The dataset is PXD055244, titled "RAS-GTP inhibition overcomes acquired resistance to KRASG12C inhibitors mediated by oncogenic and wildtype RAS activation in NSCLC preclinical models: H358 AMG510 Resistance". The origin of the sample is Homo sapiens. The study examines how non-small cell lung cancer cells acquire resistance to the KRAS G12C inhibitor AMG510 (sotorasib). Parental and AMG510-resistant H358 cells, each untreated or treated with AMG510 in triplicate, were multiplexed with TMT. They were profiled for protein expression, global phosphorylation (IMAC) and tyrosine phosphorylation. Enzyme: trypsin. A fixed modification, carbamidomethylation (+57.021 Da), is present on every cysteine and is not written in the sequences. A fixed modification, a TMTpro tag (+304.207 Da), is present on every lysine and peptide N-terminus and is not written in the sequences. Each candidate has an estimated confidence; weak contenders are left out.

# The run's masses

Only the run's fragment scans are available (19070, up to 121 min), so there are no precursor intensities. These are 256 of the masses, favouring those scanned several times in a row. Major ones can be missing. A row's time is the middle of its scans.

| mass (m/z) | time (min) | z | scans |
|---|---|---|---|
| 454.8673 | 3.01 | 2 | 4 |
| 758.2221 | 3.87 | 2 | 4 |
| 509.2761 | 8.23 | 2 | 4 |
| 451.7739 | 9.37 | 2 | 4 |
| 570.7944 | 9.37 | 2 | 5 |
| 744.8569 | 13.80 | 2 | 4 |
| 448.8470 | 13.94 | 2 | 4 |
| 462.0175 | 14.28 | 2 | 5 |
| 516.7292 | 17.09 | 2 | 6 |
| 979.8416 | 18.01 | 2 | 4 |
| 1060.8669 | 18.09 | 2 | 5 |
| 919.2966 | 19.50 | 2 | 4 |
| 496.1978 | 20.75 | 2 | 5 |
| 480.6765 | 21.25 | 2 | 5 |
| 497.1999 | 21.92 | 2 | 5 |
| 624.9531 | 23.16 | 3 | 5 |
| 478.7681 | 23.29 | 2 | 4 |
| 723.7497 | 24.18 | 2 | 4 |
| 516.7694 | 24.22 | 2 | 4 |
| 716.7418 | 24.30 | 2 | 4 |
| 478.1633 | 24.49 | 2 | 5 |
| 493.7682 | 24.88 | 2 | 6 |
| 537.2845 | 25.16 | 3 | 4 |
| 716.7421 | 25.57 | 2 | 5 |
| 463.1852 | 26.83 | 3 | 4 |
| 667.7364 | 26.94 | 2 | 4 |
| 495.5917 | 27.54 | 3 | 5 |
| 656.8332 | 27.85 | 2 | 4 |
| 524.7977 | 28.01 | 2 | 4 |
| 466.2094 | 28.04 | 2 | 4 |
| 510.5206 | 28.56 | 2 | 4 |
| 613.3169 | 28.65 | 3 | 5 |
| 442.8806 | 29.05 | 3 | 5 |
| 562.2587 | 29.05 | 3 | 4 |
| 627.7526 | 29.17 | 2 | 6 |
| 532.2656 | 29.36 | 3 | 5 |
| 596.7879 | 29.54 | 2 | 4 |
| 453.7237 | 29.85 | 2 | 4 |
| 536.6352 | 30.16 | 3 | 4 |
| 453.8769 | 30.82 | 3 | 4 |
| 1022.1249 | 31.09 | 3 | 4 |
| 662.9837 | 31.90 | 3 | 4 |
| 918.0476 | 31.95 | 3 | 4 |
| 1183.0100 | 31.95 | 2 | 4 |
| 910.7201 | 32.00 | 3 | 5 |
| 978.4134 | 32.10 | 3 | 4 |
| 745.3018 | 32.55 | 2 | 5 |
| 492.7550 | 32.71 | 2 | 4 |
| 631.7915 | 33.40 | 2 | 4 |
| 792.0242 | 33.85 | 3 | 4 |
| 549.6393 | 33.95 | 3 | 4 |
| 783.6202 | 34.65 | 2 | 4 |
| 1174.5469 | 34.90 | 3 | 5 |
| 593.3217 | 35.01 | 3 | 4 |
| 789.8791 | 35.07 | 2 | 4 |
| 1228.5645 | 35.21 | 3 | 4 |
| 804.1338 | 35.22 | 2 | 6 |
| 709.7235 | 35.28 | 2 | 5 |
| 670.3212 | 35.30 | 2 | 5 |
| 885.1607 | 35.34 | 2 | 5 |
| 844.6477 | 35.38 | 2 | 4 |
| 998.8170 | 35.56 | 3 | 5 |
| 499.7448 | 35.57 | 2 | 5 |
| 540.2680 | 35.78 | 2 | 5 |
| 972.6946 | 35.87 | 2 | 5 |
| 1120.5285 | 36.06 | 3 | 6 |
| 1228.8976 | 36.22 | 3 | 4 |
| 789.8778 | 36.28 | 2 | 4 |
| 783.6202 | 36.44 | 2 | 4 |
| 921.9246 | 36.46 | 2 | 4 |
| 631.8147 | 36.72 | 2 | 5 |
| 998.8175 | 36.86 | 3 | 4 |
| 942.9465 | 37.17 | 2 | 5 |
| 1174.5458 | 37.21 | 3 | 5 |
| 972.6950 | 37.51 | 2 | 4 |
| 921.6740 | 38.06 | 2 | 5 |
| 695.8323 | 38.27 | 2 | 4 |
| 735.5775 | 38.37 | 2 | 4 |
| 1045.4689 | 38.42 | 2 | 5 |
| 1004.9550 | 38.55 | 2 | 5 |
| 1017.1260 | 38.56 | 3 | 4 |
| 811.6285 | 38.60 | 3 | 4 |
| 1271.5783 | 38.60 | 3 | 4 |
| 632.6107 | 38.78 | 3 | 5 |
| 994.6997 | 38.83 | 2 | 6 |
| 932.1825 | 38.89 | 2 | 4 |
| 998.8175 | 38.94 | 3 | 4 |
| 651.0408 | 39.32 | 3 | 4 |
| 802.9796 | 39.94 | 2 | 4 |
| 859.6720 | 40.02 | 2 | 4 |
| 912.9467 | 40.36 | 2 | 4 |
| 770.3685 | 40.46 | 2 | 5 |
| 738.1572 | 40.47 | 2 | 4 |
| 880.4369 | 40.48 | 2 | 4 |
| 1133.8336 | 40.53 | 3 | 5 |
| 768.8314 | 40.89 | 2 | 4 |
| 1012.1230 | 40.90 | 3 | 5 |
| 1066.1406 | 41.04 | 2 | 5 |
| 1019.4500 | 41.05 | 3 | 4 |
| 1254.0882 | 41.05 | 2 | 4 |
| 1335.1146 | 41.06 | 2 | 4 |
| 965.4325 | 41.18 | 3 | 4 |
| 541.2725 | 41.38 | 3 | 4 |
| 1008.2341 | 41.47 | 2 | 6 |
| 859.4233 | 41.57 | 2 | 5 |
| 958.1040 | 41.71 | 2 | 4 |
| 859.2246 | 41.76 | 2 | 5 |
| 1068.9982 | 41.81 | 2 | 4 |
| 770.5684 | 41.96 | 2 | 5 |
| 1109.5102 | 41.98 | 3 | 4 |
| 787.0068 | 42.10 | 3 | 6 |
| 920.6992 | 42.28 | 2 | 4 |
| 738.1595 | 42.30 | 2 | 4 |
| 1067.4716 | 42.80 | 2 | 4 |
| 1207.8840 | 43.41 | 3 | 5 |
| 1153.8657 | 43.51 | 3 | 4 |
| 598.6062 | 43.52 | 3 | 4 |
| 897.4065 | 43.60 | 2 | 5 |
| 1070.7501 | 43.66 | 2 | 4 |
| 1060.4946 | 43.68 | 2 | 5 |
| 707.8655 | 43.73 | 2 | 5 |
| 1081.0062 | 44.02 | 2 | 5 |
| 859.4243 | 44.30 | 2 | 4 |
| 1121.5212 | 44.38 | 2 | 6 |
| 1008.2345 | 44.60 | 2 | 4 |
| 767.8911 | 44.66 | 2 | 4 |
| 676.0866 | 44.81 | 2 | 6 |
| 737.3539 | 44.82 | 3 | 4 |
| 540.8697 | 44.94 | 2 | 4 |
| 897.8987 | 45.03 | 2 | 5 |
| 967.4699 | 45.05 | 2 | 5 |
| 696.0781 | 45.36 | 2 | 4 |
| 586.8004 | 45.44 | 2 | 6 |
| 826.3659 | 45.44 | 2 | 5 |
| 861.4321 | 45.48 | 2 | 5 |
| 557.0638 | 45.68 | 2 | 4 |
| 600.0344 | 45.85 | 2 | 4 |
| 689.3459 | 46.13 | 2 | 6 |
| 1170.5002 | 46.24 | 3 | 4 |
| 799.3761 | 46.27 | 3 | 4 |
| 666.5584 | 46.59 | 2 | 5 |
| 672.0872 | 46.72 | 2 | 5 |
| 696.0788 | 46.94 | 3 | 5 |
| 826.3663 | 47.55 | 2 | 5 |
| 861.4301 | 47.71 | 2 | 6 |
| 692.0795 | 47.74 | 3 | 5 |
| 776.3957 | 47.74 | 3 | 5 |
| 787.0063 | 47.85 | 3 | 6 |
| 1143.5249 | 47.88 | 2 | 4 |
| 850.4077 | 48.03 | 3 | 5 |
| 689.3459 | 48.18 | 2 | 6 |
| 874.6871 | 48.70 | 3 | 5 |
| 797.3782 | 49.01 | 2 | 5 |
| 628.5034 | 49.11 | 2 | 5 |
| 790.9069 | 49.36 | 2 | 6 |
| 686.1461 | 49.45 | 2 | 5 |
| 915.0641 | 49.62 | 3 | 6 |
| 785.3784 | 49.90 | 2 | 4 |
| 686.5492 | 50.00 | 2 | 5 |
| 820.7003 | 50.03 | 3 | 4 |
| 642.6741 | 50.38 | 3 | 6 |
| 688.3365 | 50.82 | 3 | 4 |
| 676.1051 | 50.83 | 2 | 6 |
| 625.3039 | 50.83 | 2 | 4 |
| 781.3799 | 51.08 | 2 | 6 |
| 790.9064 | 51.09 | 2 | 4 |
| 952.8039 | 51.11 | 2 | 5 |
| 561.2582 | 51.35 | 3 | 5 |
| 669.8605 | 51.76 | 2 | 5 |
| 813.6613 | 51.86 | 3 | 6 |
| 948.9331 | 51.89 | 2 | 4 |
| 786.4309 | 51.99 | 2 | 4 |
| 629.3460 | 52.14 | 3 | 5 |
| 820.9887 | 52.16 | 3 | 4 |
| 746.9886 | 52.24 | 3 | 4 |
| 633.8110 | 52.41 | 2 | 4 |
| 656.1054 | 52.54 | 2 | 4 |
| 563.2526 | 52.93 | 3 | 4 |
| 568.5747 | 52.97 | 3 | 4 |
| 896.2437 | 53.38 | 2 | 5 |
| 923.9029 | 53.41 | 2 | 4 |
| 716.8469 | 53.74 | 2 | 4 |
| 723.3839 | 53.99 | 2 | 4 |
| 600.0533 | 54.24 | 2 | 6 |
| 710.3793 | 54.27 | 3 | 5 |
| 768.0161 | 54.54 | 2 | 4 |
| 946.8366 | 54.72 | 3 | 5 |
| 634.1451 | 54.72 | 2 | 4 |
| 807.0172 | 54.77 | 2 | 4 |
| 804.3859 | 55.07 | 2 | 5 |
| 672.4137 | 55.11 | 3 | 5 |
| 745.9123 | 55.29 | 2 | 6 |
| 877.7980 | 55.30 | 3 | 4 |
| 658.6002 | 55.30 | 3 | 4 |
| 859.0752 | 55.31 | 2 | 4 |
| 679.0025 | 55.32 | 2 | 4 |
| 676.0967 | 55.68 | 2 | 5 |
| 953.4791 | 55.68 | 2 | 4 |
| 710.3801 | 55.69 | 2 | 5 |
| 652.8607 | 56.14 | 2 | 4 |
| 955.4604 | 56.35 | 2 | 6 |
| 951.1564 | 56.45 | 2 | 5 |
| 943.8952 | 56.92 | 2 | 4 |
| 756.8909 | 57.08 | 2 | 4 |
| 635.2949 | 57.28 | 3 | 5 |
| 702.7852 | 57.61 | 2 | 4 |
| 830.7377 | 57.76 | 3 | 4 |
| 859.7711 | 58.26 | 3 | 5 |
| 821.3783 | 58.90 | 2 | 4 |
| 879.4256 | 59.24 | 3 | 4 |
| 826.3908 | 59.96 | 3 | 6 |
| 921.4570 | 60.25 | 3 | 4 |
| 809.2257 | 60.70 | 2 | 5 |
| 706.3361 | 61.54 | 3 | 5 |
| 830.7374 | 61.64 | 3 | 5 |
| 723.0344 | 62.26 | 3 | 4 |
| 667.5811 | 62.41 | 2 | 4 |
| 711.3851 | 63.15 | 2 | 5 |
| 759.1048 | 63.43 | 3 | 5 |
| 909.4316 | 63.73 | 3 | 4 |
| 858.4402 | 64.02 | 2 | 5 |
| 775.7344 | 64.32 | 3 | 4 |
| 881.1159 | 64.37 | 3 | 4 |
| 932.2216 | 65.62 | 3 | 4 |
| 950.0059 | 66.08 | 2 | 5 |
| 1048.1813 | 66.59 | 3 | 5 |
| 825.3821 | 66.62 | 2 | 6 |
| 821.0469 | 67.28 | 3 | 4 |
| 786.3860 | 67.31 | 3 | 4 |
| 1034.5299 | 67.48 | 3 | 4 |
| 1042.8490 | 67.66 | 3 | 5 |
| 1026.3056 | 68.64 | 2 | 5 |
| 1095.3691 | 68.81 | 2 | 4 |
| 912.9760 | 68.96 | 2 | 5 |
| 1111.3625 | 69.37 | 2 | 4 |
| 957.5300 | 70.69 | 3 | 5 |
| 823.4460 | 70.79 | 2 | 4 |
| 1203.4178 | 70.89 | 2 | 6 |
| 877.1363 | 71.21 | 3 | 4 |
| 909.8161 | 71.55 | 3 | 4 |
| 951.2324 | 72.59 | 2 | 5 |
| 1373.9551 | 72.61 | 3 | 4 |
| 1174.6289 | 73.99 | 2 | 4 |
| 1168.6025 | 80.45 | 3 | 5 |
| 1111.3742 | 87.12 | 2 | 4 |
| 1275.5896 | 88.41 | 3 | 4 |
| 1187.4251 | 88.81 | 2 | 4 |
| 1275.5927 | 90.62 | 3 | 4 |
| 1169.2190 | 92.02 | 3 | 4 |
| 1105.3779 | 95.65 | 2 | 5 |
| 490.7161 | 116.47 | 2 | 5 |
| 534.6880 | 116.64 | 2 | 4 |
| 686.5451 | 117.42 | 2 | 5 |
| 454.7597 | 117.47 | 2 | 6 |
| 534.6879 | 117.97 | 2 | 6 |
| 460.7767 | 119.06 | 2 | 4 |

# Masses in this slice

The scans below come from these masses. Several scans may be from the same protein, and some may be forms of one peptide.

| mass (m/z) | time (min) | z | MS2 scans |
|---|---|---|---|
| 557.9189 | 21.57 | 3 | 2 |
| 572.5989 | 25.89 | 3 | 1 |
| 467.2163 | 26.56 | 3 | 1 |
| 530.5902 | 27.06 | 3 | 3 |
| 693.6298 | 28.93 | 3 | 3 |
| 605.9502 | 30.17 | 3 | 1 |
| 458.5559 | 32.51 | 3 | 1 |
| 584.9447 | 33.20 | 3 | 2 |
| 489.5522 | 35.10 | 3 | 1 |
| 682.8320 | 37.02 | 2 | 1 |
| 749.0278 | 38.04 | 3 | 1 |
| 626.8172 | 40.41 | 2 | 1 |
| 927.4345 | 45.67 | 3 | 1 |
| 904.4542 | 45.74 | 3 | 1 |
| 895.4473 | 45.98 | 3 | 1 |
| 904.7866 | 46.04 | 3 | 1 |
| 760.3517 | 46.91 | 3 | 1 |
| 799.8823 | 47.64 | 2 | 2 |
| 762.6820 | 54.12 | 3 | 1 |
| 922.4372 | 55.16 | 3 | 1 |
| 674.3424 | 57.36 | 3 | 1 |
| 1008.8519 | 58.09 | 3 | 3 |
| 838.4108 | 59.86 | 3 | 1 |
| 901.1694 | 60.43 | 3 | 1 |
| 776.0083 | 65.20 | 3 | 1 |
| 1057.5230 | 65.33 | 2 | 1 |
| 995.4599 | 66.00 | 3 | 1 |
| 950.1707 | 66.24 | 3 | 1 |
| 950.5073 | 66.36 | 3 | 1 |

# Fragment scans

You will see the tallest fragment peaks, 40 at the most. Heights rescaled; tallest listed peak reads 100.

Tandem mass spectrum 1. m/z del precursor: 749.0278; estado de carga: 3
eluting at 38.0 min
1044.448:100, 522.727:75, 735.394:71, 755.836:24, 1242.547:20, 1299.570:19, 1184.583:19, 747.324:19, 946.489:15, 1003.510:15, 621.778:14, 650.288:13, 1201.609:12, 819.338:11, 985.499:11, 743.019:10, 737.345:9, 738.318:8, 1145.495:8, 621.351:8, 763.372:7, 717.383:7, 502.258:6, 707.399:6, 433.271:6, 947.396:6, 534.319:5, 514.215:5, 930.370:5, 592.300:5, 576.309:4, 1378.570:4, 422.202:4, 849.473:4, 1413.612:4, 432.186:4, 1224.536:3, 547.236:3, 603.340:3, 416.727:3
Fragment matches:
  576.309 y5
  819.338 y6 +Y[+79.9663]
  947.396 y7 +Q
  1044.448 y8 +P
  522.727 y8^2
  1145.495 y9 +T
  1242.547 y10 +P
  621.778 y10^2
  1299.570 y11 +G
  650.288 y11^2
  1413.612 y12 +N
  755.836 y13^2 +P
  433.271 b1 +Q
  534.319 b2 +T
  621.351 b3 +S
  735.394 b4 +N
  946.489 b6 +PN
  1003.510 b7 +G
  1201.609 b9 +PT
  930.370 y7-NH3
  514.215 y8-NH3^2
  1224.536 y10-H2O
  747.324 y13-NH3^2
  603.340 b3-H2O
  717.383 b4-H2O
  985.499 b7-H2O
  1184.583 b9-NH3
  707.399 a4
  743.019 p-H2O^3
Plausible peptides:
* QTSNPNGPTPQY[+79.9663]QTTAR, confident, 99%
Source protein: Plakophilin-4 (PKP4, Q99569)

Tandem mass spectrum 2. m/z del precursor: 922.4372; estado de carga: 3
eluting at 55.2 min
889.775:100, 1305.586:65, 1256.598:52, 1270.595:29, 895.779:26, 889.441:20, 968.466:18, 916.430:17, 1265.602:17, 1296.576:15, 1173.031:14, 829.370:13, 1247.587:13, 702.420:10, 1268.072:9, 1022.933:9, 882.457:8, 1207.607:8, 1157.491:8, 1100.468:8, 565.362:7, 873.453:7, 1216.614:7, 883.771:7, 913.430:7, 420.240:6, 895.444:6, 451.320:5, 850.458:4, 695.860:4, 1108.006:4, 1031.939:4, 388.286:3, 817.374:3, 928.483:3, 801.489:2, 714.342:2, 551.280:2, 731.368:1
Fragment matches:
  451.320 y1 +K
  565.362 y2 +N
  702.420 y3 +H
  801.489 y4 +V
  968.466 y9^2
  1173.031 y12^2 +MYD
  420.240 b1 +D
  551.280 b2 +M
  714.342 b3 +Y
  829.370 b4 +D
  695.860 b6^2 +KE
  817.374 b7^2 +Y[+79.9663]
  1031.939 b10^2 +Y[+79.9663]SV
  1100.468 b11^2 +H
  1157.491 b12^2 +N
  1022.933 b10-H2O^2
  889.441 p-H3PO4^3
  916.430 p-NH3^3
  889.775 p-H3PO4^3 isotope
Plausible peptides:
* DMYDKEY[+79.9663]Y[+79.9663]SVHNK at M+1, fairly confident, 95%
Source protein: Hepatocyte growth factor receptor (MET, P08581)

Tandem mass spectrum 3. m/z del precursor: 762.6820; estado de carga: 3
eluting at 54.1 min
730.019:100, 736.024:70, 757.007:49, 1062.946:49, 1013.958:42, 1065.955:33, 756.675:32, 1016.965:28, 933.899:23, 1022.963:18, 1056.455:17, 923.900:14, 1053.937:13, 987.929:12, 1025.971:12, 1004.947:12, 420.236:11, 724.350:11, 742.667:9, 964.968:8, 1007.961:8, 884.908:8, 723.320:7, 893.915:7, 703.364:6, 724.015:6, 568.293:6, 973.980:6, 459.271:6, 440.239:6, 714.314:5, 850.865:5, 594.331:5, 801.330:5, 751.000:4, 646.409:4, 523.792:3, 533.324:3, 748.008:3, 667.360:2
Fragment matches:
  440.239 y3 +QHR
  568.293 y4 +Q
  667.360 y5 +V
  933.899 y13^2
  420.236 b1 +D
  533.324 b2 +I
  646.409 b3 +L
  459.271 b5^2 +DR
  523.792 b6^2 +E
  923.900 b11^2
  987.929 b12^2 +Q
  1056.455 b13^2 +H
  714.314 y10-H3PO4^2
  884.908 y13-H3PO4^2
  801.330 b9-H2O^2
  850.865 b10-H2O^2
  730.019 p-H3PO4^3
  756.675 p-H2O^3
  757.007 p-NH3^3
Plausible peptides:
* DILDREYY[+79.9663]S[+79.9663]VQQHR, tentative, 40%
* DILDREY[+79.9663]YS[+79.9663]VQQHR, doubtful, 30%
* DILDREY[+79.9663]Y[+79.9663]SVQQHR, doubtful, 25%
Positional isomers that this scan does not fully resolve.
Source protein: Macrophage-stimulating protein receptor (MST1R, Q04912)

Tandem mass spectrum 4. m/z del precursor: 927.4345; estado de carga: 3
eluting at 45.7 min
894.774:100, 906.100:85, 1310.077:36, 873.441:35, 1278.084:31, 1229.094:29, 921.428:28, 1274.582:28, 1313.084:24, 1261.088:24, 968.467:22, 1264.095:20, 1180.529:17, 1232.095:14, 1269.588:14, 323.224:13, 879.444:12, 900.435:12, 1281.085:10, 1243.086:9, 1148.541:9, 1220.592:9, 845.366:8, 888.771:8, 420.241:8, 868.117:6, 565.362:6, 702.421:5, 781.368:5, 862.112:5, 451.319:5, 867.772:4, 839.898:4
Fragment matches:
  451.319 y1 +K
  565.362 y2 +N
  702.421 y3 +H
  968.467 y9^2
  420.241 b1 +D
  845.366 b4 +M[+15.9949]YD
  781.368 b4-CH4SO
  894.774 p-H3PO4^3
  906.100 p-CH4SO^3
  921.428 p-H2O^3
Plausible peptides:
* DM[+15.9949]YDKEY[+79.9663]Y[+79.9663]SVHNK, leaning, 80%
Source protein: Hepatocyte growth factor receptor (MET, P08581), if the peptide is right

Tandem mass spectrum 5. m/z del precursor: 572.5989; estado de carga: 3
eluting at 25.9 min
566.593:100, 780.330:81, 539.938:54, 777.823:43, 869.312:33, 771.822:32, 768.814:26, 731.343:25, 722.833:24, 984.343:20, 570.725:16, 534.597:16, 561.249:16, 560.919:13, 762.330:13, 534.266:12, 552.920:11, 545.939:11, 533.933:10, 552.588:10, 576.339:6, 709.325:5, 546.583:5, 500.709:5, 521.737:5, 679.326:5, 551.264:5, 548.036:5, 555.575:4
Fragment matches:
  869.312 y7
  984.343 y8 +D
  570.725 y9^2 +R
  576.339 b2 +RD
  551.264 y5-H2O
  762.330 b10-H2O^2
  539.938 p-H3PO4^3
  566.593 p-H2O^3
Plausible peptides:
* RDRDGY[+79.9663]SYGSR, tentative, 55%
* RDRDGYSY[+79.9663]GSR, doubtful, 25%
* RDRDGYSYGS[+79.9663]R, doubtful, 5%
Positional isomers that this scan does not fully resolve.
Source protein: Serine/arginine-rich splicing factor 6 (SRSF6, Q13247)

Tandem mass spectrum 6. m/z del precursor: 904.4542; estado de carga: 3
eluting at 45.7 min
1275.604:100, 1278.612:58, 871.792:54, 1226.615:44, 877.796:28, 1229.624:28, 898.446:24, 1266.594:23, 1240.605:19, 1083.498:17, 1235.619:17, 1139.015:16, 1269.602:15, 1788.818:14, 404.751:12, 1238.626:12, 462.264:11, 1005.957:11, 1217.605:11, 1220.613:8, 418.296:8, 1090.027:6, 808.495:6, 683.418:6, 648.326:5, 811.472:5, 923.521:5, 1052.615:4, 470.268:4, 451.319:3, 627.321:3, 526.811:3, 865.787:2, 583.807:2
Fragment matches:
  451.319 y1 +K
  808.495 y4 +SNR
  404.751 y4^2
  923.521 y5 +D
  462.264 y5^2
  583.807 y7^2 +QD
  627.321 y8^2 +S
  1083.498 y14^2
  418.296 b1 +L
  683.418 b3 +QH
  811.472 b4 +Q
  470.268 b5^2 +Q
  1052.615 b6 +L
  526.811 b6^2
  648.326 b7^2 +Y[+79.9663]
  1788.818 b11
  1235.619 y8-H2O
  1005.957 y13-H2O^2
  1139.015 y15-NH3^2
  1278.612 b7-NH3
  871.792 p-H3PO4^3
  898.446 p-H2O^3
Plausible peptides:
* LQHQQLY[+79.9663]YSQDDSNRK, fairly confident, 90%
* LQHQQLYY[+79.9663]SQDDSNRK, doubtful, 10%
Positional isomers that this scan does not fully resolve.
Source protein: Plakophilin-4 (PKP4, Q99569)

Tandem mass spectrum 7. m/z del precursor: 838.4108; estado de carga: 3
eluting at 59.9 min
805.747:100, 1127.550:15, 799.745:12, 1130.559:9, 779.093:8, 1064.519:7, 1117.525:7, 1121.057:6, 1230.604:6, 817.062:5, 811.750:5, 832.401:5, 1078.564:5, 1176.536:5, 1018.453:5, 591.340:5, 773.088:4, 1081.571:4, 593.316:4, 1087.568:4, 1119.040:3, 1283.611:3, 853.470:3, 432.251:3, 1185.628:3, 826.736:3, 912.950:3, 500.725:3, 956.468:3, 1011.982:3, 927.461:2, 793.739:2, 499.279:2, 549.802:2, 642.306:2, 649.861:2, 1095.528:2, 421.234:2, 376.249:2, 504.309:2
Fragment matches:
  432.251 y4
  1095.528 y10
  1283.611 y12 +ST
  642.306 y12^2
  376.249 b1 +A
  504.309 b2 +Q
  591.340 b3 +S
  1018.453 b6 +PSY[+79.9663]
  1117.525 b7 +V
  1230.604 b8 +I
  421.234 y8-H3PO4^2
  499.279 y10-H3PO4^2
  549.802 y11-H3PO4^2
  1185.628 y12-H3PO4
  593.316 y12-H3PO4^2
  649.861 y13-H3PO4^2
  912.950 y17-H3PO4^2
  956.468 y18-H3PO4^2
  1064.519 b18-H3PO4^2
  1121.057 b19-H3PO4^2
  805.747 p-H3PO4^3
  832.401 p-H2O^3
Plausible peptides:
* AQSPSY[+79.9663]VISTGVS[+79.9663]PSRGSLR, leaning, 65%
* AQSPSY[+79.9663]VISTGVSPS[+79.9663]RGSLR, doubtful, 20%
* AQSPSY[+79.9663]VISTGVSPSRGS[+79.9663]LR, doubtful, 10%
Positional isomers that this scan does not fully resolve.
Source protein: Plakophilin-4 (PKP4, Q99569)

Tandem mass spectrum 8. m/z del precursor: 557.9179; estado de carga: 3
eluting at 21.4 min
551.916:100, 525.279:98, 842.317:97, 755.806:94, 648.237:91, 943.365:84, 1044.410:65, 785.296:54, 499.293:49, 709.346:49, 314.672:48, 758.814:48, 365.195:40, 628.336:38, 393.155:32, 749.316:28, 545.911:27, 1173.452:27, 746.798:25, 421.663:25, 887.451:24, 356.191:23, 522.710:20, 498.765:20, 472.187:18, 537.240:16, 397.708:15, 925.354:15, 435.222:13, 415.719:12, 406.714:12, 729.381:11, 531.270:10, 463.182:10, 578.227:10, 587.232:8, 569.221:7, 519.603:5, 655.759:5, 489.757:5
Fragment matches:
  648.237 y4
  785.296 y5 +H
  393.155 y5^2
  842.317 y6 +G
  421.663 y6^2
  943.365 y7 +T
  472.187 y7^2
  1044.410 y8 +T
  522.710 y8^2
  1173.452 y9 +E
  587.232 y9^2
  655.759 y10^2 +H
  499.293 b2 +GH
  628.336 b3 +E
  314.672 b3^2
  729.381 b4 +T
  365.195 b4^2
  415.719 b5^2 +T
  887.451 b6 +G
  749.316 b10^2
  925.354 y7-H2O
  463.182 y7-H2O^2
  578.227 y9-H2O^2
  356.191 b4-H2O^2
  406.714 b5-H2O^2
  435.222 b6-H2O^2
  551.916 p-H2O^3
Plausible peptides:
* GHETTGHTY[+79.9663]ER, confident, 98%
Source protein: Uncharacterized protein C11orf52 (C11orf52, Q96A22)

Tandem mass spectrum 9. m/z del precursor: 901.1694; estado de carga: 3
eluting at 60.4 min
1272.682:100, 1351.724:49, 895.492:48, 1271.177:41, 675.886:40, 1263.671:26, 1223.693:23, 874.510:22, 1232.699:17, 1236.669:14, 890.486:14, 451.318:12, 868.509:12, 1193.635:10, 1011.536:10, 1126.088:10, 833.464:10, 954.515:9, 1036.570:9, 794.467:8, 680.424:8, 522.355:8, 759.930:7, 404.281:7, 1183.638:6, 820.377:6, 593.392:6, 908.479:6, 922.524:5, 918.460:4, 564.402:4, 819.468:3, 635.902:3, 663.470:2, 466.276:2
Fragment matches:
  451.318 y1 +K
  522.355 y2 +A
  593.392 y3 +A
  680.424 y4 +S
  794.467 y5 +N
  922.524 y6 +Q
  1036.570 y7 +N
  1183.638 y8 +F
  1351.724 y10 +PA
  404.281 b1 +V
  918.460 b5
  675.886 b6^2 +K
  759.930 b8^2 +PA
  833.464 b9^2 +F
  890.486 b10^2 +N
  954.515 b11^2 +Q
  1011.536 b12^2 +N
  1126.088 b15^2 +SAA
  1236.669 y9-H2O
  868.509 p-H3PO4^3
  895.492 p-NH3^3
Plausible peptides:
* VY[+79.9663]GTIKPAFNQNSAAK, confident, 99%
Source protein: SH3 and multiple ankyrin repeat domains protein 2 (SHANK2, Q9UPX8)

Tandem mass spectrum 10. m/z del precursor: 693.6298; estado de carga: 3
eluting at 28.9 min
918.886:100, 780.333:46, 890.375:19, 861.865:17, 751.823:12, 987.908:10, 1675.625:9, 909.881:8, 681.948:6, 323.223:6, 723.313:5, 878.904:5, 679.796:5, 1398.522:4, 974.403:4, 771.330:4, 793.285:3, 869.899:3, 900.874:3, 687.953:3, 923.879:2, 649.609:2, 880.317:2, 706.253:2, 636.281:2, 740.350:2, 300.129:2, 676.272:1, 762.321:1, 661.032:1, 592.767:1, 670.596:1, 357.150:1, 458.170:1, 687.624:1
Fragment matches:
  706.253 y6
  793.285 y7 +S
  880.317 y8 +S
  687.624 p-H2O^3
  687.953 p-NH3^3
Plausible peptides:
* NQGGYGGSSSSSSY[+79.9663]GSGR, tentative, 55%
Source protein: Heterogeneous nuclear ribonucleoprotein A1 (HNRNPA1, P09651) (or a close relative), if the peptide is right

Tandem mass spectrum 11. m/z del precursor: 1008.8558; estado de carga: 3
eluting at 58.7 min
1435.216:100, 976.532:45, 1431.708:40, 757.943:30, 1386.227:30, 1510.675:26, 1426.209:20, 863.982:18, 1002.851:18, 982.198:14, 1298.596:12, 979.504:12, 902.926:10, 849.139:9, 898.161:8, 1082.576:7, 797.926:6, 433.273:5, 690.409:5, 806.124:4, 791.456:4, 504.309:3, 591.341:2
Fragment matches:
  1298.596 y7
  1510.675 y9 +PD
  433.273 b1 +Q
  504.309 b2 +A
  591.341 b3 +S
  690.409 b4 +V
  791.456 b5 +T
  1082.576 b7 +YQ
  757.943 b8^2 +K
  863.982 b10^2 +PD
  1002.851 p-H2O^3
Plausible peptides:
* QASVTYQKPDKQEEFY[+79.9663]A, confident, 99%
Source protein: Syndecan-3 (SDC3, O75056)

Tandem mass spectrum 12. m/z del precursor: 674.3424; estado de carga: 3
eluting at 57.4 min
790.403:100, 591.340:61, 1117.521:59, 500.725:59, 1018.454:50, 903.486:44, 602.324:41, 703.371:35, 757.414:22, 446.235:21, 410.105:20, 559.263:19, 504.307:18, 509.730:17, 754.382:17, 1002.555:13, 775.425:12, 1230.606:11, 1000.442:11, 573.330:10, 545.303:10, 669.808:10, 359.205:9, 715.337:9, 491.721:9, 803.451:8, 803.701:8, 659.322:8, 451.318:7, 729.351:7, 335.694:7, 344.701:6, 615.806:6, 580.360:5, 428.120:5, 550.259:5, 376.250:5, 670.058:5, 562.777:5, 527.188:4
Fragment matches:
  359.205 y3 +PSR
  446.235 y4 +S
  545.303 y5 +V
  602.324 y6 +G
  703.371 y7 +T
  790.403 y8 +S
  903.486 y9 +I
  1002.555 y10 +V
  715.337 y13^2 +PSY[+79.9663]
  376.250 b1 +A
  504.307 b2 +Q
  591.340 b3 +S
  775.425 b5 +PS
  1018.454 b6 +Y[+79.9663]
  1117.521 b7 +V
  1230.606 b8 +I
  573.330 b3-H2O
  757.414 b5-H2O
  1000.442 b6-H2O
  428.120 internal-PSY[+79.9663]
  527.188 internal-PSY[+79.9663]V
Plausible peptides:
* AQSPSY[+79.9663]VISTGVSPSR at M+1, confident, 99%
Source protein: Plakophilin-4 (PKP4, Q99569)

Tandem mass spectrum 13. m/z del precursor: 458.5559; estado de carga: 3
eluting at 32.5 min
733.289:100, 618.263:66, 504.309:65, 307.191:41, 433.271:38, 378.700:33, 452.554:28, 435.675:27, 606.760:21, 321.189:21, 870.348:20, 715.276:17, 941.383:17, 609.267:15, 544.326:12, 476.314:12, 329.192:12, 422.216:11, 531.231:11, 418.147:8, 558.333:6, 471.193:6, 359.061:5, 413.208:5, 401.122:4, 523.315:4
Fragment matches:
  418.147 y2 +Y[+79.9663]R
  531.231 y3 +L
  618.263 y4 +S
  733.289 y5 +D
  870.348 y6 +H
  435.675 y6^2
  941.383 y7 +A
  471.193 y7^2
  433.271 b1 +Q
  504.309 b2 +A
  321.189 b3^2 +H
  378.700 b4^2 +D
  422.216 b5^2 +S
  401.122 y2-NH3
  715.276 y5-H2O
  413.208 b5-H2O^2
  476.314 a2
  452.554 p-H2O^3
Plausible peptides:
* QAHDSLY[+79.9663]R, confident, 99%
Source protein: Protein tweety homolog 3 (TTYH3, Q9C0H2)

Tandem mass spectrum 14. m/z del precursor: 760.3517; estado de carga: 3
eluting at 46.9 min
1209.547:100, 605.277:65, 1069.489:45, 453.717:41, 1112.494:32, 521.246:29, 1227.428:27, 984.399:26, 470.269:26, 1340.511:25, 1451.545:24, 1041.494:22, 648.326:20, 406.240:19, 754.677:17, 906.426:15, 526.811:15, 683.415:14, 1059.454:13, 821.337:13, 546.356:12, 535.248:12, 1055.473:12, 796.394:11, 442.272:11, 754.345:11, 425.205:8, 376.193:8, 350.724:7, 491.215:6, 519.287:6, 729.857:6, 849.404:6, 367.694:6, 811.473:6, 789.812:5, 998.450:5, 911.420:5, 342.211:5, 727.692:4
Compared with scan 6, the neutral mass is about 432.31 Da lighter. The peaks in common include scan 6's b3, b4, b5^2, b6^2 and b7^2. Moved by the same mass: scan 6's y4 to 376.193 (y3 here), y5 to 491.215 (y4 here).
Fragment matches:
  376.193 y3 +SNR
  491.215 y4 +D
  821.337 y7 +SQD
  984.399 y8 +Y
  1227.428 y9 +Y[+79.9663]
  1340.511 y10 +L
  546.356 b2 +LQ
  683.415 b3 +H
  342.211 b3^2
  811.473 b4 +Q
  406.240 b4^2
  470.269 b5^2 +Q
  526.811 b6^2 +L
  648.326 b7^2 +Y[+79.9663]
  729.857 b8^2 +Y
  1451.545 y11-NH3
  789.812 y12-H2O^2
  727.692 p-H3PO4^3
  754.345 p-H2O^3
  754.677 p-NH3^3
Plausible peptides:
* LQHQQLY[+79.9663]YSQDDSNR, confident, 98%
Source protein: Plakophilin-4 (PKP4, Q99569)

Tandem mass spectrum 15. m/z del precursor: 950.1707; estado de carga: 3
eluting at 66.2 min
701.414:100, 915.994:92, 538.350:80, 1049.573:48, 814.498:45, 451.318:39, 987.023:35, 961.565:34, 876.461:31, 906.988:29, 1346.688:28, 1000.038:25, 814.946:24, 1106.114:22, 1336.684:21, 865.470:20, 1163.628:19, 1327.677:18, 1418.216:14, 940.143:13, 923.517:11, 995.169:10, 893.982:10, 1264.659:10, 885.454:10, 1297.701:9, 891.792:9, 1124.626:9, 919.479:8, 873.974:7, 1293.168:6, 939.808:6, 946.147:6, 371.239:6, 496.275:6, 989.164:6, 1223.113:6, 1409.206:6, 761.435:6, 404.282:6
Fragment matches:
  371.239 y3 +PVR
  873.974 y13^2
  987.023 y15^2 +PE
  1223.113 y19^2
  404.282 b1 +V
  761.435 b4 +IED
  876.461 b5 +D
Plausible peptides:
* VIEDDPEAVY[+79.9663]TTTGGKIPVR, leaning, 80%
Source protein: Ephrin type-A receptor 7 (EPHA7, Q15375), if the peptide is right

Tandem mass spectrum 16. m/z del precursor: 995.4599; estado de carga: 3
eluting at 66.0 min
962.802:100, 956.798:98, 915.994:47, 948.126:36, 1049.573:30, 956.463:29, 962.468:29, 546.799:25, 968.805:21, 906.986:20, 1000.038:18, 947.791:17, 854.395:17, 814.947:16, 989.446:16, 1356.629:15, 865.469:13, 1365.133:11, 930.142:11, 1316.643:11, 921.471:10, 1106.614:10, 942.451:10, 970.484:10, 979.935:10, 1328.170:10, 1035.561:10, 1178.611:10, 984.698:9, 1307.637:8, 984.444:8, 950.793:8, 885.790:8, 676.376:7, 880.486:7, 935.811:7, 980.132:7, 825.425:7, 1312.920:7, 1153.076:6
Fragment matches:
  676.376 y5
  546.799 y8^2 +PYR
  854.395 y13^2
  880.486 b5
  1178.611 b8-H3PO4
  962.468 p-H3PO4^3
  989.446 p-NH3^3
  962.802 p-H3PO4^3 isotope
Plausible peptides:
* NNYALNTT[+79.9663]ATY[+79.9663]AEPYRPIQYR at M+1, doubtful, 20%
* NNYALNT[+79.9663]TATY[+79.9663]AEPYRPIQYR at M+1, doubtful, 15%
* NNY[+79.9663]ALNTTATY[+79.9663]AEPYRPIQYR at M+1, doubtful, 10%
Positional isomers that this scan does not fully resolve.
Source protein: Plakophilin-4 (PKP4, Q99569), if the peptide is right

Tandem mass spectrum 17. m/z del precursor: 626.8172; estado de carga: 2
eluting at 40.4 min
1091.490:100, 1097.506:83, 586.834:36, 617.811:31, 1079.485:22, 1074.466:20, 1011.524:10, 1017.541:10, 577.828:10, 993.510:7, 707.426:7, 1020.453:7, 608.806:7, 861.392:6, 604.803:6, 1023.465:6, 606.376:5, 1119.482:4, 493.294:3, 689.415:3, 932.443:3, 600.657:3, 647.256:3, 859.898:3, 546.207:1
Fragment matches:
  546.207 y3 +Y[+79.9663]QR
  647.256 y4 +T
  861.392 y6 +TL
  493.294 b2 +ST
  606.376 b3 +L
  707.426 b4 +T
  689.415 b4-H2O
  932.443 b5-H2O
  577.828 p-H3PO4^2
  617.811 p-H2O^2
Plausible peptides:
* STLTY[+79.9663]QR, confident, 99%
Source protein: Plakophilin-4 (PKP4, Q99569)

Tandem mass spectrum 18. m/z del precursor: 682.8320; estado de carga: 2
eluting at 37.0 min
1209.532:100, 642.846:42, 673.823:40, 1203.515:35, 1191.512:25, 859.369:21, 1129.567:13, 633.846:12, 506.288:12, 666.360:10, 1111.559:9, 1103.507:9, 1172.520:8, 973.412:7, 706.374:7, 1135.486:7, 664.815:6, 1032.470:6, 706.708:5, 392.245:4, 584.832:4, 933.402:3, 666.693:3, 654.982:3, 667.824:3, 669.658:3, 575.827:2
Fragment matches:
  859.369 y7
  973.412 y8 +N
  392.245 b1 +S
  506.288 b2 +N
  933.402 b5 +PY[+79.9663]S
  1032.470 b6 +V
  1103.507 b7 +A
  1172.520 b8-H2O
  633.846 p-H3PO4^2
  673.823 p-H2O^2
Plausible peptides:
* SNPY[+79.9663]SVASR, confident, 99%
Source protein: Transmembrane channel-like protein 5 (TMC5, Q6UXY8)

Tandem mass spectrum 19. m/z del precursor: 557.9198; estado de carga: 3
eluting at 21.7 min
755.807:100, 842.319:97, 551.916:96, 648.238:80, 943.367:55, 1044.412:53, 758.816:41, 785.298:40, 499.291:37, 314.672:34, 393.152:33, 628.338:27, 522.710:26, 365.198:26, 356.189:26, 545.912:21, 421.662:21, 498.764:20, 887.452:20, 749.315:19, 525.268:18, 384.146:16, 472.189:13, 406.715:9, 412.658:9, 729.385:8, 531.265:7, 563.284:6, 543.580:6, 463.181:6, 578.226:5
The same precursor as scan 8 and at about the same time. Shared peaks include scan 8's y5, y5^2, y6, y6^2, y7, y7^2, y8 and y8^2.
Fragment matches:
  648.238 y4
  785.298 y5 +H
  393.152 y5^2
  842.319 y6 +G
  421.662 y6^2
  943.367 y7 +T
  472.189 y7^2
  1044.412 y8 +T
  522.710 y8^2
  499.291 b2 +GH
  628.338 b3 +E
  314.672 b3^2
  729.385 b4 +T
  365.198 b4^2
  887.452 b6 +TG
  563.284 b8^2 +HT
  749.315 b10^2 +Y[+79.9663]E
  384.146 y5-H2O^2
  412.658 y6-H2O^2
  463.181 y7-H2O^2
  578.226 y9-H2O^2
  356.189 b4-H2O^2
  406.715 b5-H2O^2
  551.916 p-H2O^3
Plausible peptides:
* GHETTGHTY[+79.9663]ER, confident, 99%
Source protein: Uncharacterized protein C11orf52 (C11orf52, Q96A22)

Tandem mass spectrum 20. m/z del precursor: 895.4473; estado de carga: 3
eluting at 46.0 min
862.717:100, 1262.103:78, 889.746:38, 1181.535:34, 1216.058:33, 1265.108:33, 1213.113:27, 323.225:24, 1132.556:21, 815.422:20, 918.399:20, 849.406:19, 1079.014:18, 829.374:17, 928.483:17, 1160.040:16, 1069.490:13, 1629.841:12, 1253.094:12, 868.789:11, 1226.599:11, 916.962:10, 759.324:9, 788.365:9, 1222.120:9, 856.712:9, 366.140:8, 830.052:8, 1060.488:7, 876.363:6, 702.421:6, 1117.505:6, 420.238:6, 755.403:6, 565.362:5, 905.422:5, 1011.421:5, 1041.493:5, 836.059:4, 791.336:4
Fragment matches:
  565.362 y2 +NK
  702.421 y3 +H
  928.483 y9^2
  420.238 b1 +D
  829.374 b4 +MYD
  1060.488 b11^2
  1117.505 b12^2 +N
Plausible peptides:
* DMYDKEYY[+79.9663]SVHNK, tentative, 45%
* DMYDKEY[+79.9663]YSVHNK, tentative, 40%
Positional isomers that this scan does not fully resolve.
Source protein: Hepatocyte growth factor receptor (MET, P08581)

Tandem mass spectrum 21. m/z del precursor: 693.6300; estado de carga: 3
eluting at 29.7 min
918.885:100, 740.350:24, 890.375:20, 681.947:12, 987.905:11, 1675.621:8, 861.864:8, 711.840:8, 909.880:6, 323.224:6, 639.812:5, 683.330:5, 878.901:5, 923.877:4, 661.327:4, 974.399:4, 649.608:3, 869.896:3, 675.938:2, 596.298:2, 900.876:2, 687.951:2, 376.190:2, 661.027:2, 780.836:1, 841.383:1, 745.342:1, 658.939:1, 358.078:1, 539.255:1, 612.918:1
Fragment matches:
  376.190 y4
  539.255 y5 +Y
  974.399 y10
  687.951 p-NH3^3
Plausible peptides:
* NQGGY[+79.9663]GGSSSSSSYGSGR, tentative, 40%
Source protein: Heterogeneous nuclear ribonucleoprotein A1 (HNRNPA1, P09651) (or a close relative), if the peptide is right

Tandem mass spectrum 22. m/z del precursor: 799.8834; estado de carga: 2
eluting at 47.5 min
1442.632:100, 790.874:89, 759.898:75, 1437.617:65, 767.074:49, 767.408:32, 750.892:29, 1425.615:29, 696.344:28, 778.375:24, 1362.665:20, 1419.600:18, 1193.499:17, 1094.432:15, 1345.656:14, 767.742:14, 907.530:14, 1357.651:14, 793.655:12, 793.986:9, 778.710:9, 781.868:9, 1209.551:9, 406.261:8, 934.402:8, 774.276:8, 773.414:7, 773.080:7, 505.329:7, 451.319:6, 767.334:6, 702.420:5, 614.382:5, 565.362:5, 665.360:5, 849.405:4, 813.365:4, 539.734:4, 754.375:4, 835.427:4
Fragment matches:
  934.402 y7
  1094.432 y8 +C
  1193.499 y9 +V
  406.261 b1 +T
  505.329 b2 +V
  665.360 b3 +C
  1209.551 b7
  835.427 b5-H2O
  750.892 p-H3PO4^2
  790.874 p-H2O^2
Plausible peptides:
* TVCSTY[+79.9663]LQSR, fairly confident, 85%
Source protein: Homeodomain-interacting protein kinase 3 (HIPK3, Q9H422)

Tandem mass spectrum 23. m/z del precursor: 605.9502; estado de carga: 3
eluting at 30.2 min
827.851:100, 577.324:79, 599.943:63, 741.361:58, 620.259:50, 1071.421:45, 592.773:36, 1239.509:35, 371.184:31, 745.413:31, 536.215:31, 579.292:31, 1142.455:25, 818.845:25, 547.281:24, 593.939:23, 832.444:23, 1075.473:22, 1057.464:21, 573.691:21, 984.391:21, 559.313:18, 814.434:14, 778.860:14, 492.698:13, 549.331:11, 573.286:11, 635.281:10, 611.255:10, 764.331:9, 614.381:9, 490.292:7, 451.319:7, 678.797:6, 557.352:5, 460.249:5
Fragment matches:
  460.249 y4
  547.281 y5 +S
  741.361 y7 +HG
  371.184 y7^2
  984.391 y8 +Y[+79.9663]
  492.698 y8^2
  1071.421 y9 +S
  536.215 y9^2
  1142.455 y10 +A
  1239.509 y11 +P
  620.259 y11^2
  490.292 b3 +AGG
  577.324 b4 +S
  745.413 b6 +PA
  832.444 b7 +S
  1075.473 b8 +Y[+79.9663]
  635.281 b10^2 +HG
  678.797 b11^2 +S
  611.255 y11-H2O^2
  559.313 b4-H2O
  814.434 b7-H2O
  1057.464 b8-H2O
  549.331 a4
  573.286 p-H3PO4^3
  599.943 p-H2O^3
Plausible peptides:
* AGGSPASY[+79.9663]HGSTSPR, confident, 99%
Source protein: Isoform 2 of Epsin-2 (EPN2, O95208-2) (or a close relative)

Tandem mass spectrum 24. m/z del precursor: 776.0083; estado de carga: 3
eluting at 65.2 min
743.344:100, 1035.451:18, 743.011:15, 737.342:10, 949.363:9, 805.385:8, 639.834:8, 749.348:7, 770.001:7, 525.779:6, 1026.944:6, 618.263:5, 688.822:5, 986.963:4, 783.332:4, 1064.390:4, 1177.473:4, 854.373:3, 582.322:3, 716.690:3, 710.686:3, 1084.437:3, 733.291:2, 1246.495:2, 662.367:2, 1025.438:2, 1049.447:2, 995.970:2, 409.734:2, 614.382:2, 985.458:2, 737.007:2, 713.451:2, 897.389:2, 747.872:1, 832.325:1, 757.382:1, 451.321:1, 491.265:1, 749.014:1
Fragment matches:
  618.263 y4
  733.291 y5 +D
  949.363 y7 +SE
  1064.390 y8 +D
  1177.473 y9 +L
  832.325 y12^2 +RYS[+79.9663]
  662.367 b3 +ELD
  409.734 b4^2 +R
  491.265 b5^2 +Y
  688.822 b8^2 +S[+79.9663]LD
  854.373 b11^2 +SED
  1246.495 y10-H3PO4
  783.332 y12-H3PO4^2
  897.389 y14-H3PO4^2
  525.779 b6-H3PO4^2
  582.322 b7-H3PO4^2
  639.834 b8-H3PO4^2
  747.872 b10-H3PO4^2
  805.385 b11-H3PO4^2
  743.011 p-H3PO4^3
  770.001 p-NH3^3
  743.344 p-H3PO4^3 isotope
Plausible peptides:
* ELDRYS[+79.9663]LDSEDLY[+79.9663]SR at M+1, confident, 98%
Source protein: SH3 and multiple ankyrin repeat domains protein 2 (SHANK2, Q9UPX8)

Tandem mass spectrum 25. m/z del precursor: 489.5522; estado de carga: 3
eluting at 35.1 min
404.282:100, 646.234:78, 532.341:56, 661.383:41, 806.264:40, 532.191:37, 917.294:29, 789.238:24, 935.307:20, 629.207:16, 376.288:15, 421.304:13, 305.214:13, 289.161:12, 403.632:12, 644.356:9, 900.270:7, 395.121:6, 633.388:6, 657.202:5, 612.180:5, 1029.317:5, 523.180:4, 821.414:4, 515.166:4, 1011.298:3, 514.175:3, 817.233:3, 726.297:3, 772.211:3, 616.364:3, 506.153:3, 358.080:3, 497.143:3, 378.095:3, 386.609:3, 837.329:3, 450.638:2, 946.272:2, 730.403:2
Fragment matches:
  289.161 y2 +NR
  532.191 y3 +Y[+79.9663]
  646.234 y4 +N
  806.264 y5 +C
  403.632 y5^2
  935.307 y6 +E
  404.282 b1 +V
  532.341 b2 +Q
  661.383 b3 +E
  821.414 b4 +C
  515.166 y3-NH3
  629.207 y4-NH3
  789.238 y5-NH3
  395.121 y5-NH3^2
  917.294 y6-H2O
  523.180 y7-H2O^2
  644.356 b3-NH3
  376.288 a1
  633.388 a3
  358.080 internal-NY[+79.9663]
  305.214 intact tag
Plausible peptides:
* VQECNY[+79.9663]NR, confident, 99%
Source protein: Plakophilin-4 (PKP4, Q99569)

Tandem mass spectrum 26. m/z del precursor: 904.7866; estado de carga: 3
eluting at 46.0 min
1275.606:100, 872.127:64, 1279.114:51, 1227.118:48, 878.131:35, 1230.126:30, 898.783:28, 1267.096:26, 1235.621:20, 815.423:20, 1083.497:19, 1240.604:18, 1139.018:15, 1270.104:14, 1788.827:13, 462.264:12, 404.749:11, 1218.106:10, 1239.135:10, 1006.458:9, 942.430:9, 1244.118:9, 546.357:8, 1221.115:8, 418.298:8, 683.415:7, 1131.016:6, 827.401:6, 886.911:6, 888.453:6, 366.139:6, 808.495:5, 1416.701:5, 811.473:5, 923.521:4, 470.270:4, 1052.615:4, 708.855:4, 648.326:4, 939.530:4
Fragment matches:
  808.495 y4
  404.749 y4^2
  923.521 y5 +D
  462.264 y5^2
  1416.701 y9
  708.855 y9^2
  886.911 y11^2 +LY[+79.9663]
  1083.497 y14^2 +HQQ
  418.298 b1 +L
  546.357 b2 +Q
  683.415 b3 +H
  811.473 b4 +Q
  939.530 b5 +Q
  470.270 b5^2
  1052.615 b6 +L
  648.326 b7^2 +Y[+79.9663]
  1788.827 b11
  1131.016 b15^2
  1235.621 y8-H2O
  942.430 y12-NH3^2
  1006.458 y13-NH3^2
  1139.018 y15-NH3^2
  898.783 p-NH3^3
Plausible peptides:
* LQHQQLY[+79.9663]YSQDDSNRK at M+1, fairly confident, 95%
Source protein: Plakophilin-4 (PKP4, Q99569)

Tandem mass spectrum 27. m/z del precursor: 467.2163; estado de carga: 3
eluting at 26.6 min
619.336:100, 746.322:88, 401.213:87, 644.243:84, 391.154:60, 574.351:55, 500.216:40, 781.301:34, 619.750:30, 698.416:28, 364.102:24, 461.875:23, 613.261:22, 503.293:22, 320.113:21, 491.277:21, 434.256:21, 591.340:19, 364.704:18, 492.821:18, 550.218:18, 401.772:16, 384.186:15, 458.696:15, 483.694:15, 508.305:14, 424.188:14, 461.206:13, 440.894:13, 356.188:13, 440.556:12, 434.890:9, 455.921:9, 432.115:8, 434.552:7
Fragment matches:
  401.213 y3 +PER
  644.243 y4 +Y[+79.9663]
  781.301 y5 +H
  391.154 y5^2
  483.694 y7^2 +GQ
  434.256 b1 +E
  491.277 b2 +G
  619.336 b3 +Q
  500.216 b5^2 +HY[+79.9663]
  613.261 b7^2 +PE
  384.186 y3-NH3
  591.340 a3
  434.552 p-H3PO4^3
  434.890 p-H3PO4^3 isotope
Plausible peptides:
* EGQHY[+79.9663]PER, confident, 99%
Source protein: Scaffold attachment factor B1 (SAFB, Q15424)

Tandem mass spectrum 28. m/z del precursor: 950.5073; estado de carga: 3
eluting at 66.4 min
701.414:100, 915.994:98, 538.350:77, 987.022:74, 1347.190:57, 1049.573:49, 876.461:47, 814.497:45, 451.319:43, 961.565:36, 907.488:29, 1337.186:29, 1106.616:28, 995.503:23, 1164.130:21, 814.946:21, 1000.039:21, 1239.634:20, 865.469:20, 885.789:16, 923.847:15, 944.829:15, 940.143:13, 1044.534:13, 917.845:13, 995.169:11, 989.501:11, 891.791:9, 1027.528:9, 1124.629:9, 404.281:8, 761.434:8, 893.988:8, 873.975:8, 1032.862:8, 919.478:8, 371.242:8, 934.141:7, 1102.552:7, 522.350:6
Fragment matches:
  371.242 y3 +PVR
  873.975 y13^2
  987.022 y15^2 +PE
  1044.534 y16^2 +D
  404.281 b1 +V
  761.434 b4 +IED
  876.461 b5 +D
  1102.552 b7 +PE
  1239.634 b17^2
  865.469 y13-NH3^2
Plausible peptides:
* VIEDDPEAVY[+79.9663]TTTGGKIPVR at M+1, leaning, 70%
Source protein: Ephrin type-A receptor 7 (EPHA7, Q15375), if the peptide is right

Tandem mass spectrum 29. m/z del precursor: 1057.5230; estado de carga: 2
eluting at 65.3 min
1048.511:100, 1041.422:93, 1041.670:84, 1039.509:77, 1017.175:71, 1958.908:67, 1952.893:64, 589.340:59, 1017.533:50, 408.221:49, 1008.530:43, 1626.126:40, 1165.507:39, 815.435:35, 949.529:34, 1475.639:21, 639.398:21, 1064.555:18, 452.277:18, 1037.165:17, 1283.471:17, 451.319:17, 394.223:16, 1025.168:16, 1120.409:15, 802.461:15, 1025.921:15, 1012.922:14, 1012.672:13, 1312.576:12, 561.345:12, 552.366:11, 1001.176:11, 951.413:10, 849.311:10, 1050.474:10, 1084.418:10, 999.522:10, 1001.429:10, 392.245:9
Fragment matches:
  451.319 y1 +K
  552.366 y2 +T
  639.398 y3 +S
  802.461 y4 +Y
  949.529 y5 +F
  1064.555 y6 +D
  392.245 b1 +S
  951.413 b5
  1050.474 b6 +V
  1165.507 b7 +D
  1312.576 b8 +F
  1475.639 b9 +Y
  1008.530 p-H3PO4^2
  1048.511 p-H2O^2
Plausible peptides:
* STTNY[+79.9663]VDFYSTK, confident, 98%
Source protein: Plakophilin-4 (PKP4, Q99569)

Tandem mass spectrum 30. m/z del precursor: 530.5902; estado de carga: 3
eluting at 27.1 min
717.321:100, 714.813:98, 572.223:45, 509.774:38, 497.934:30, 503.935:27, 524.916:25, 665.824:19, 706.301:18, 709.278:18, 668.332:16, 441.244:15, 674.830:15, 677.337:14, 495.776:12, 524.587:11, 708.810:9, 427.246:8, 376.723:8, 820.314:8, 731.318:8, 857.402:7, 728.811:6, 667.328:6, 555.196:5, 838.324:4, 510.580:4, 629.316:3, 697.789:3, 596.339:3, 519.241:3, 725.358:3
Fragment matches:
  572.223 y4
  709.278 y5 +H
  838.324 y6 +E
  596.339 b3 +GAY
  376.723 b4^2 +R
  441.244 b5^2 +E
  509.774 b6^2 +H
  555.196 y4-NH3
  820.314 y6-H2O
  497.934 p-H3PO4^3
  524.587 p-H2O^3
  524.916 p-NH3^3
Plausible peptides:
* GAYREHPY[+79.9663]GR, fairly confident, 90%
Source protein: KH domain-containing, RNA-binding, signal transduction-associated protein 1 (KHDRBS1, Q07666)

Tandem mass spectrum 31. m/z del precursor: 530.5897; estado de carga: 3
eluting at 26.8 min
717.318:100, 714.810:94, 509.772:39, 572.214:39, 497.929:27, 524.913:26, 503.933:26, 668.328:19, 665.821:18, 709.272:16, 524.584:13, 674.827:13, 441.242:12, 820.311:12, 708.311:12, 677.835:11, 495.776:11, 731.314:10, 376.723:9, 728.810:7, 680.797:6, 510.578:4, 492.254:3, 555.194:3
The same precursor as scan 30 and at about the same time. Recurring here: that scan's b4^2, b5^2, b6^2, y4 and y5.
Fragment matches:
  572.214 y4
  709.272 y5 +H
  376.723 b4^2
  441.242 b5^2 +E
  509.772 b6^2 +H
  708.311 b9^2 +PY[+79.9663]G
  555.194 y4-NH3
  820.311 y6-H2O
  497.929 p-H3PO4^3
  524.584 p-H2O^3
  524.913 p-NH3^3
Plausible peptides:
* GAYREHPY[+79.9663]GR, fairly confident, 90%
Source protein: KH domain-containing, RNA-binding, signal transduction-associated protein 1 (KHDRBS1, Q07666)

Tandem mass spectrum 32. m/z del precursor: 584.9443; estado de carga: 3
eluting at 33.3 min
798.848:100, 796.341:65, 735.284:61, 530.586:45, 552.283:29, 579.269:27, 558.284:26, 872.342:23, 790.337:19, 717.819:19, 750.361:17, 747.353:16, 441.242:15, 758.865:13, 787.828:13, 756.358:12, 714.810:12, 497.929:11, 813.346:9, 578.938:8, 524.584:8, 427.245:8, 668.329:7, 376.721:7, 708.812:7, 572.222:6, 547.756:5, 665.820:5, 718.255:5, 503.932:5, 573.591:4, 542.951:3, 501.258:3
Relative to scan 30, the neutral mass is about 163.06 Da heavier. The peaks in common include that scan's b4^2 and b5^2. Shifted by that mass: that scan's y4 to 735.284 (y5 here), y5 to 872.342 (y6 here).
Fragment matches:
  735.284 y5
  872.342 y6 +H
  376.721 b4^2
  441.242 b5^2 +E
  718.255 y5-NH3
  501.258 b6-NH3^2
  552.283 p-H3PO4^3
  578.938 p-H2O^3
  579.269 p-NH3^3
Plausible peptides:
* GAYREHPYGRY[+79.9663], tentative, 50%
* GAYREHPY[+79.9663]GRY, doubtful, 35%
Positional isomers that this scan does not fully resolve.
Source protein: KH domain-containing, RNA-binding, signal transduction-associated protein 1 (KHDRBS1, Q07666)

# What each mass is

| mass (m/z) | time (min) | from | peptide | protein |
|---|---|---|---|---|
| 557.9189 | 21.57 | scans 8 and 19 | GHETTGHTY[+79.9663]ER | C11orf52 |
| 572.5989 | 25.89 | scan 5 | RDRDGY[+79.9663]SYGSR (site uncertain) | SRSF6 |
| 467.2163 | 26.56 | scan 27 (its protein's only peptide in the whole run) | EGQHY[+79.9663]PER | SAFB (rests on one peptide) |
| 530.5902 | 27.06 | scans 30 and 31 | GAYREHPY[+79.9663]GR | KHDRBS1 |
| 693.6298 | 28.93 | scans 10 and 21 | NQGGYGGSSSSSSY[+79.9663]GSGR (uncertain) | HNRNPA1 (or a close relative), if the peptide is right |
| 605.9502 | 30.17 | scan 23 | AGGSPASY[+79.9663]HGSTSPR | EPN2 (or a close relative) |
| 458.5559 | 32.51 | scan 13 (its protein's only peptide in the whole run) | QAHDSLY[+79.9663]R | TTYH3 (rests on one peptide) |
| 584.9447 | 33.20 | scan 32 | GAYREHPYGRY[+79.9663] (site uncertain) | KHDRBS1 |
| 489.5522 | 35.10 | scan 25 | VQECNY[+79.9663]NR | PKP4 |
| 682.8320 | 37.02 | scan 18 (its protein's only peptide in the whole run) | SNPY[+79.9663]SVASR | TMC5 (rests on one peptide) |
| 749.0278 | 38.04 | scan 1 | QTSNPNGPTPQY[+79.9663]QTTAR | PKP4 |
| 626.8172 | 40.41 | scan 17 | STLTY[+79.9663]QR | PKP4 |
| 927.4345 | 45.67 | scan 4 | DM[+15.9949]YDKEY[+79.9663]Y[+79.9663]SVHNK (uncertain) | MET, if the peptide is right |
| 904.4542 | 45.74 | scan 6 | LQHQQLY[+79.9663]YSQDDSNRK (site uncertain) | PKP4 |
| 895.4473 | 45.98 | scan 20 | DMYDKEYY[+79.9663]SVHNK (site uncertain) | MET |
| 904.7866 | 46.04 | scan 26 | LQHQQLY[+79.9663]YSQDDSNRK at M+1 | PKP4 |
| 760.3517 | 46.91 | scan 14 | LQHQQLY[+79.9663]YSQDDSNR | PKP4 |
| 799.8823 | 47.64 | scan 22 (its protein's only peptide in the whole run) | TVCSTY[+79.9663]LQSR | HIPK3 (rests on one peptide) |
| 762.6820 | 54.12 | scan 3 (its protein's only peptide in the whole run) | DILDREYY[+79.9663]S[+79.9663]VQQHR (site uncertain) | MST1R (rests on one peptide) |
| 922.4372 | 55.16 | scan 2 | DMYDKEY[+79.9663]Y[+79.9663]SVHNK at M+1 | MET |
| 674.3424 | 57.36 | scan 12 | AQSPSY[+79.9663]VISTGVSPSR at M+1 | PKP4 |
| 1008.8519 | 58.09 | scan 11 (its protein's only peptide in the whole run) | QASVTYQKPDKQEEFY[+79.9663]A | SDC3 (rests on one peptide) |
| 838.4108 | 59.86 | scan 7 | AQSPSY[+79.9663]VISTGVS[+79.9663]PSRGSLR (site uncertain) | PKP4 |
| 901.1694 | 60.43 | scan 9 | VY[+79.9663]GTIKPAFNQNSAAK | SHANK2 |
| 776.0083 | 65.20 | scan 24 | ELDRYS[+79.9663]LDSEDLY[+79.9663]SR at M+1 | SHANK2 |
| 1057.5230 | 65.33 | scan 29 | STTNY[+79.9663]VDFYSTK | PKP4 |
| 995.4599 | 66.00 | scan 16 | NNYALNTT[+79.9663]ATY[+79.9663]AEPYRPIQYR at M+1 (only a guess) | PKP4, if the peptide is right |
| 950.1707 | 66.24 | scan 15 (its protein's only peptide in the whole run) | VIEDDPEAVY[+79.9663]TTTGGKIPVR (uncertain) | EPHA7, if the peptide is right (rests on one peptide) |
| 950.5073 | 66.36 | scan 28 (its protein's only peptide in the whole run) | VIEDDPEAVY[+79.9663]TTTGGKIPVR at M+1 (uncertain) | EPHA7, if the peptide is right (rests on one peptide) |

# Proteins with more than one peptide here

- Scans 1, 6, 7, 12, 14, 17, 25, 26 and 29: 8 peptides of Plakophilin-4 (PKP4, Q99569). These scans cover residues 219-238, 295-311, 461-467, 489-496, 1109-1124 and 1164-1175 of its 1192 residues. Scan 16 may belong here too.
- Scans 9 and 24: 2 peptides of SH3 and multiple ankyrin repeat domains protein 2 (SHANK2, Q9UPX8). These scans cover residues 916-931 and 955-969 of its 1849 residues.
- Scans 30, 31 and 32: 2 peptides of KH domain-containing, RNA-binding, signal transduction-associated protein 1 (KHDRBS1, Q07666). These scans cover residues 433-443 of its 443 residues.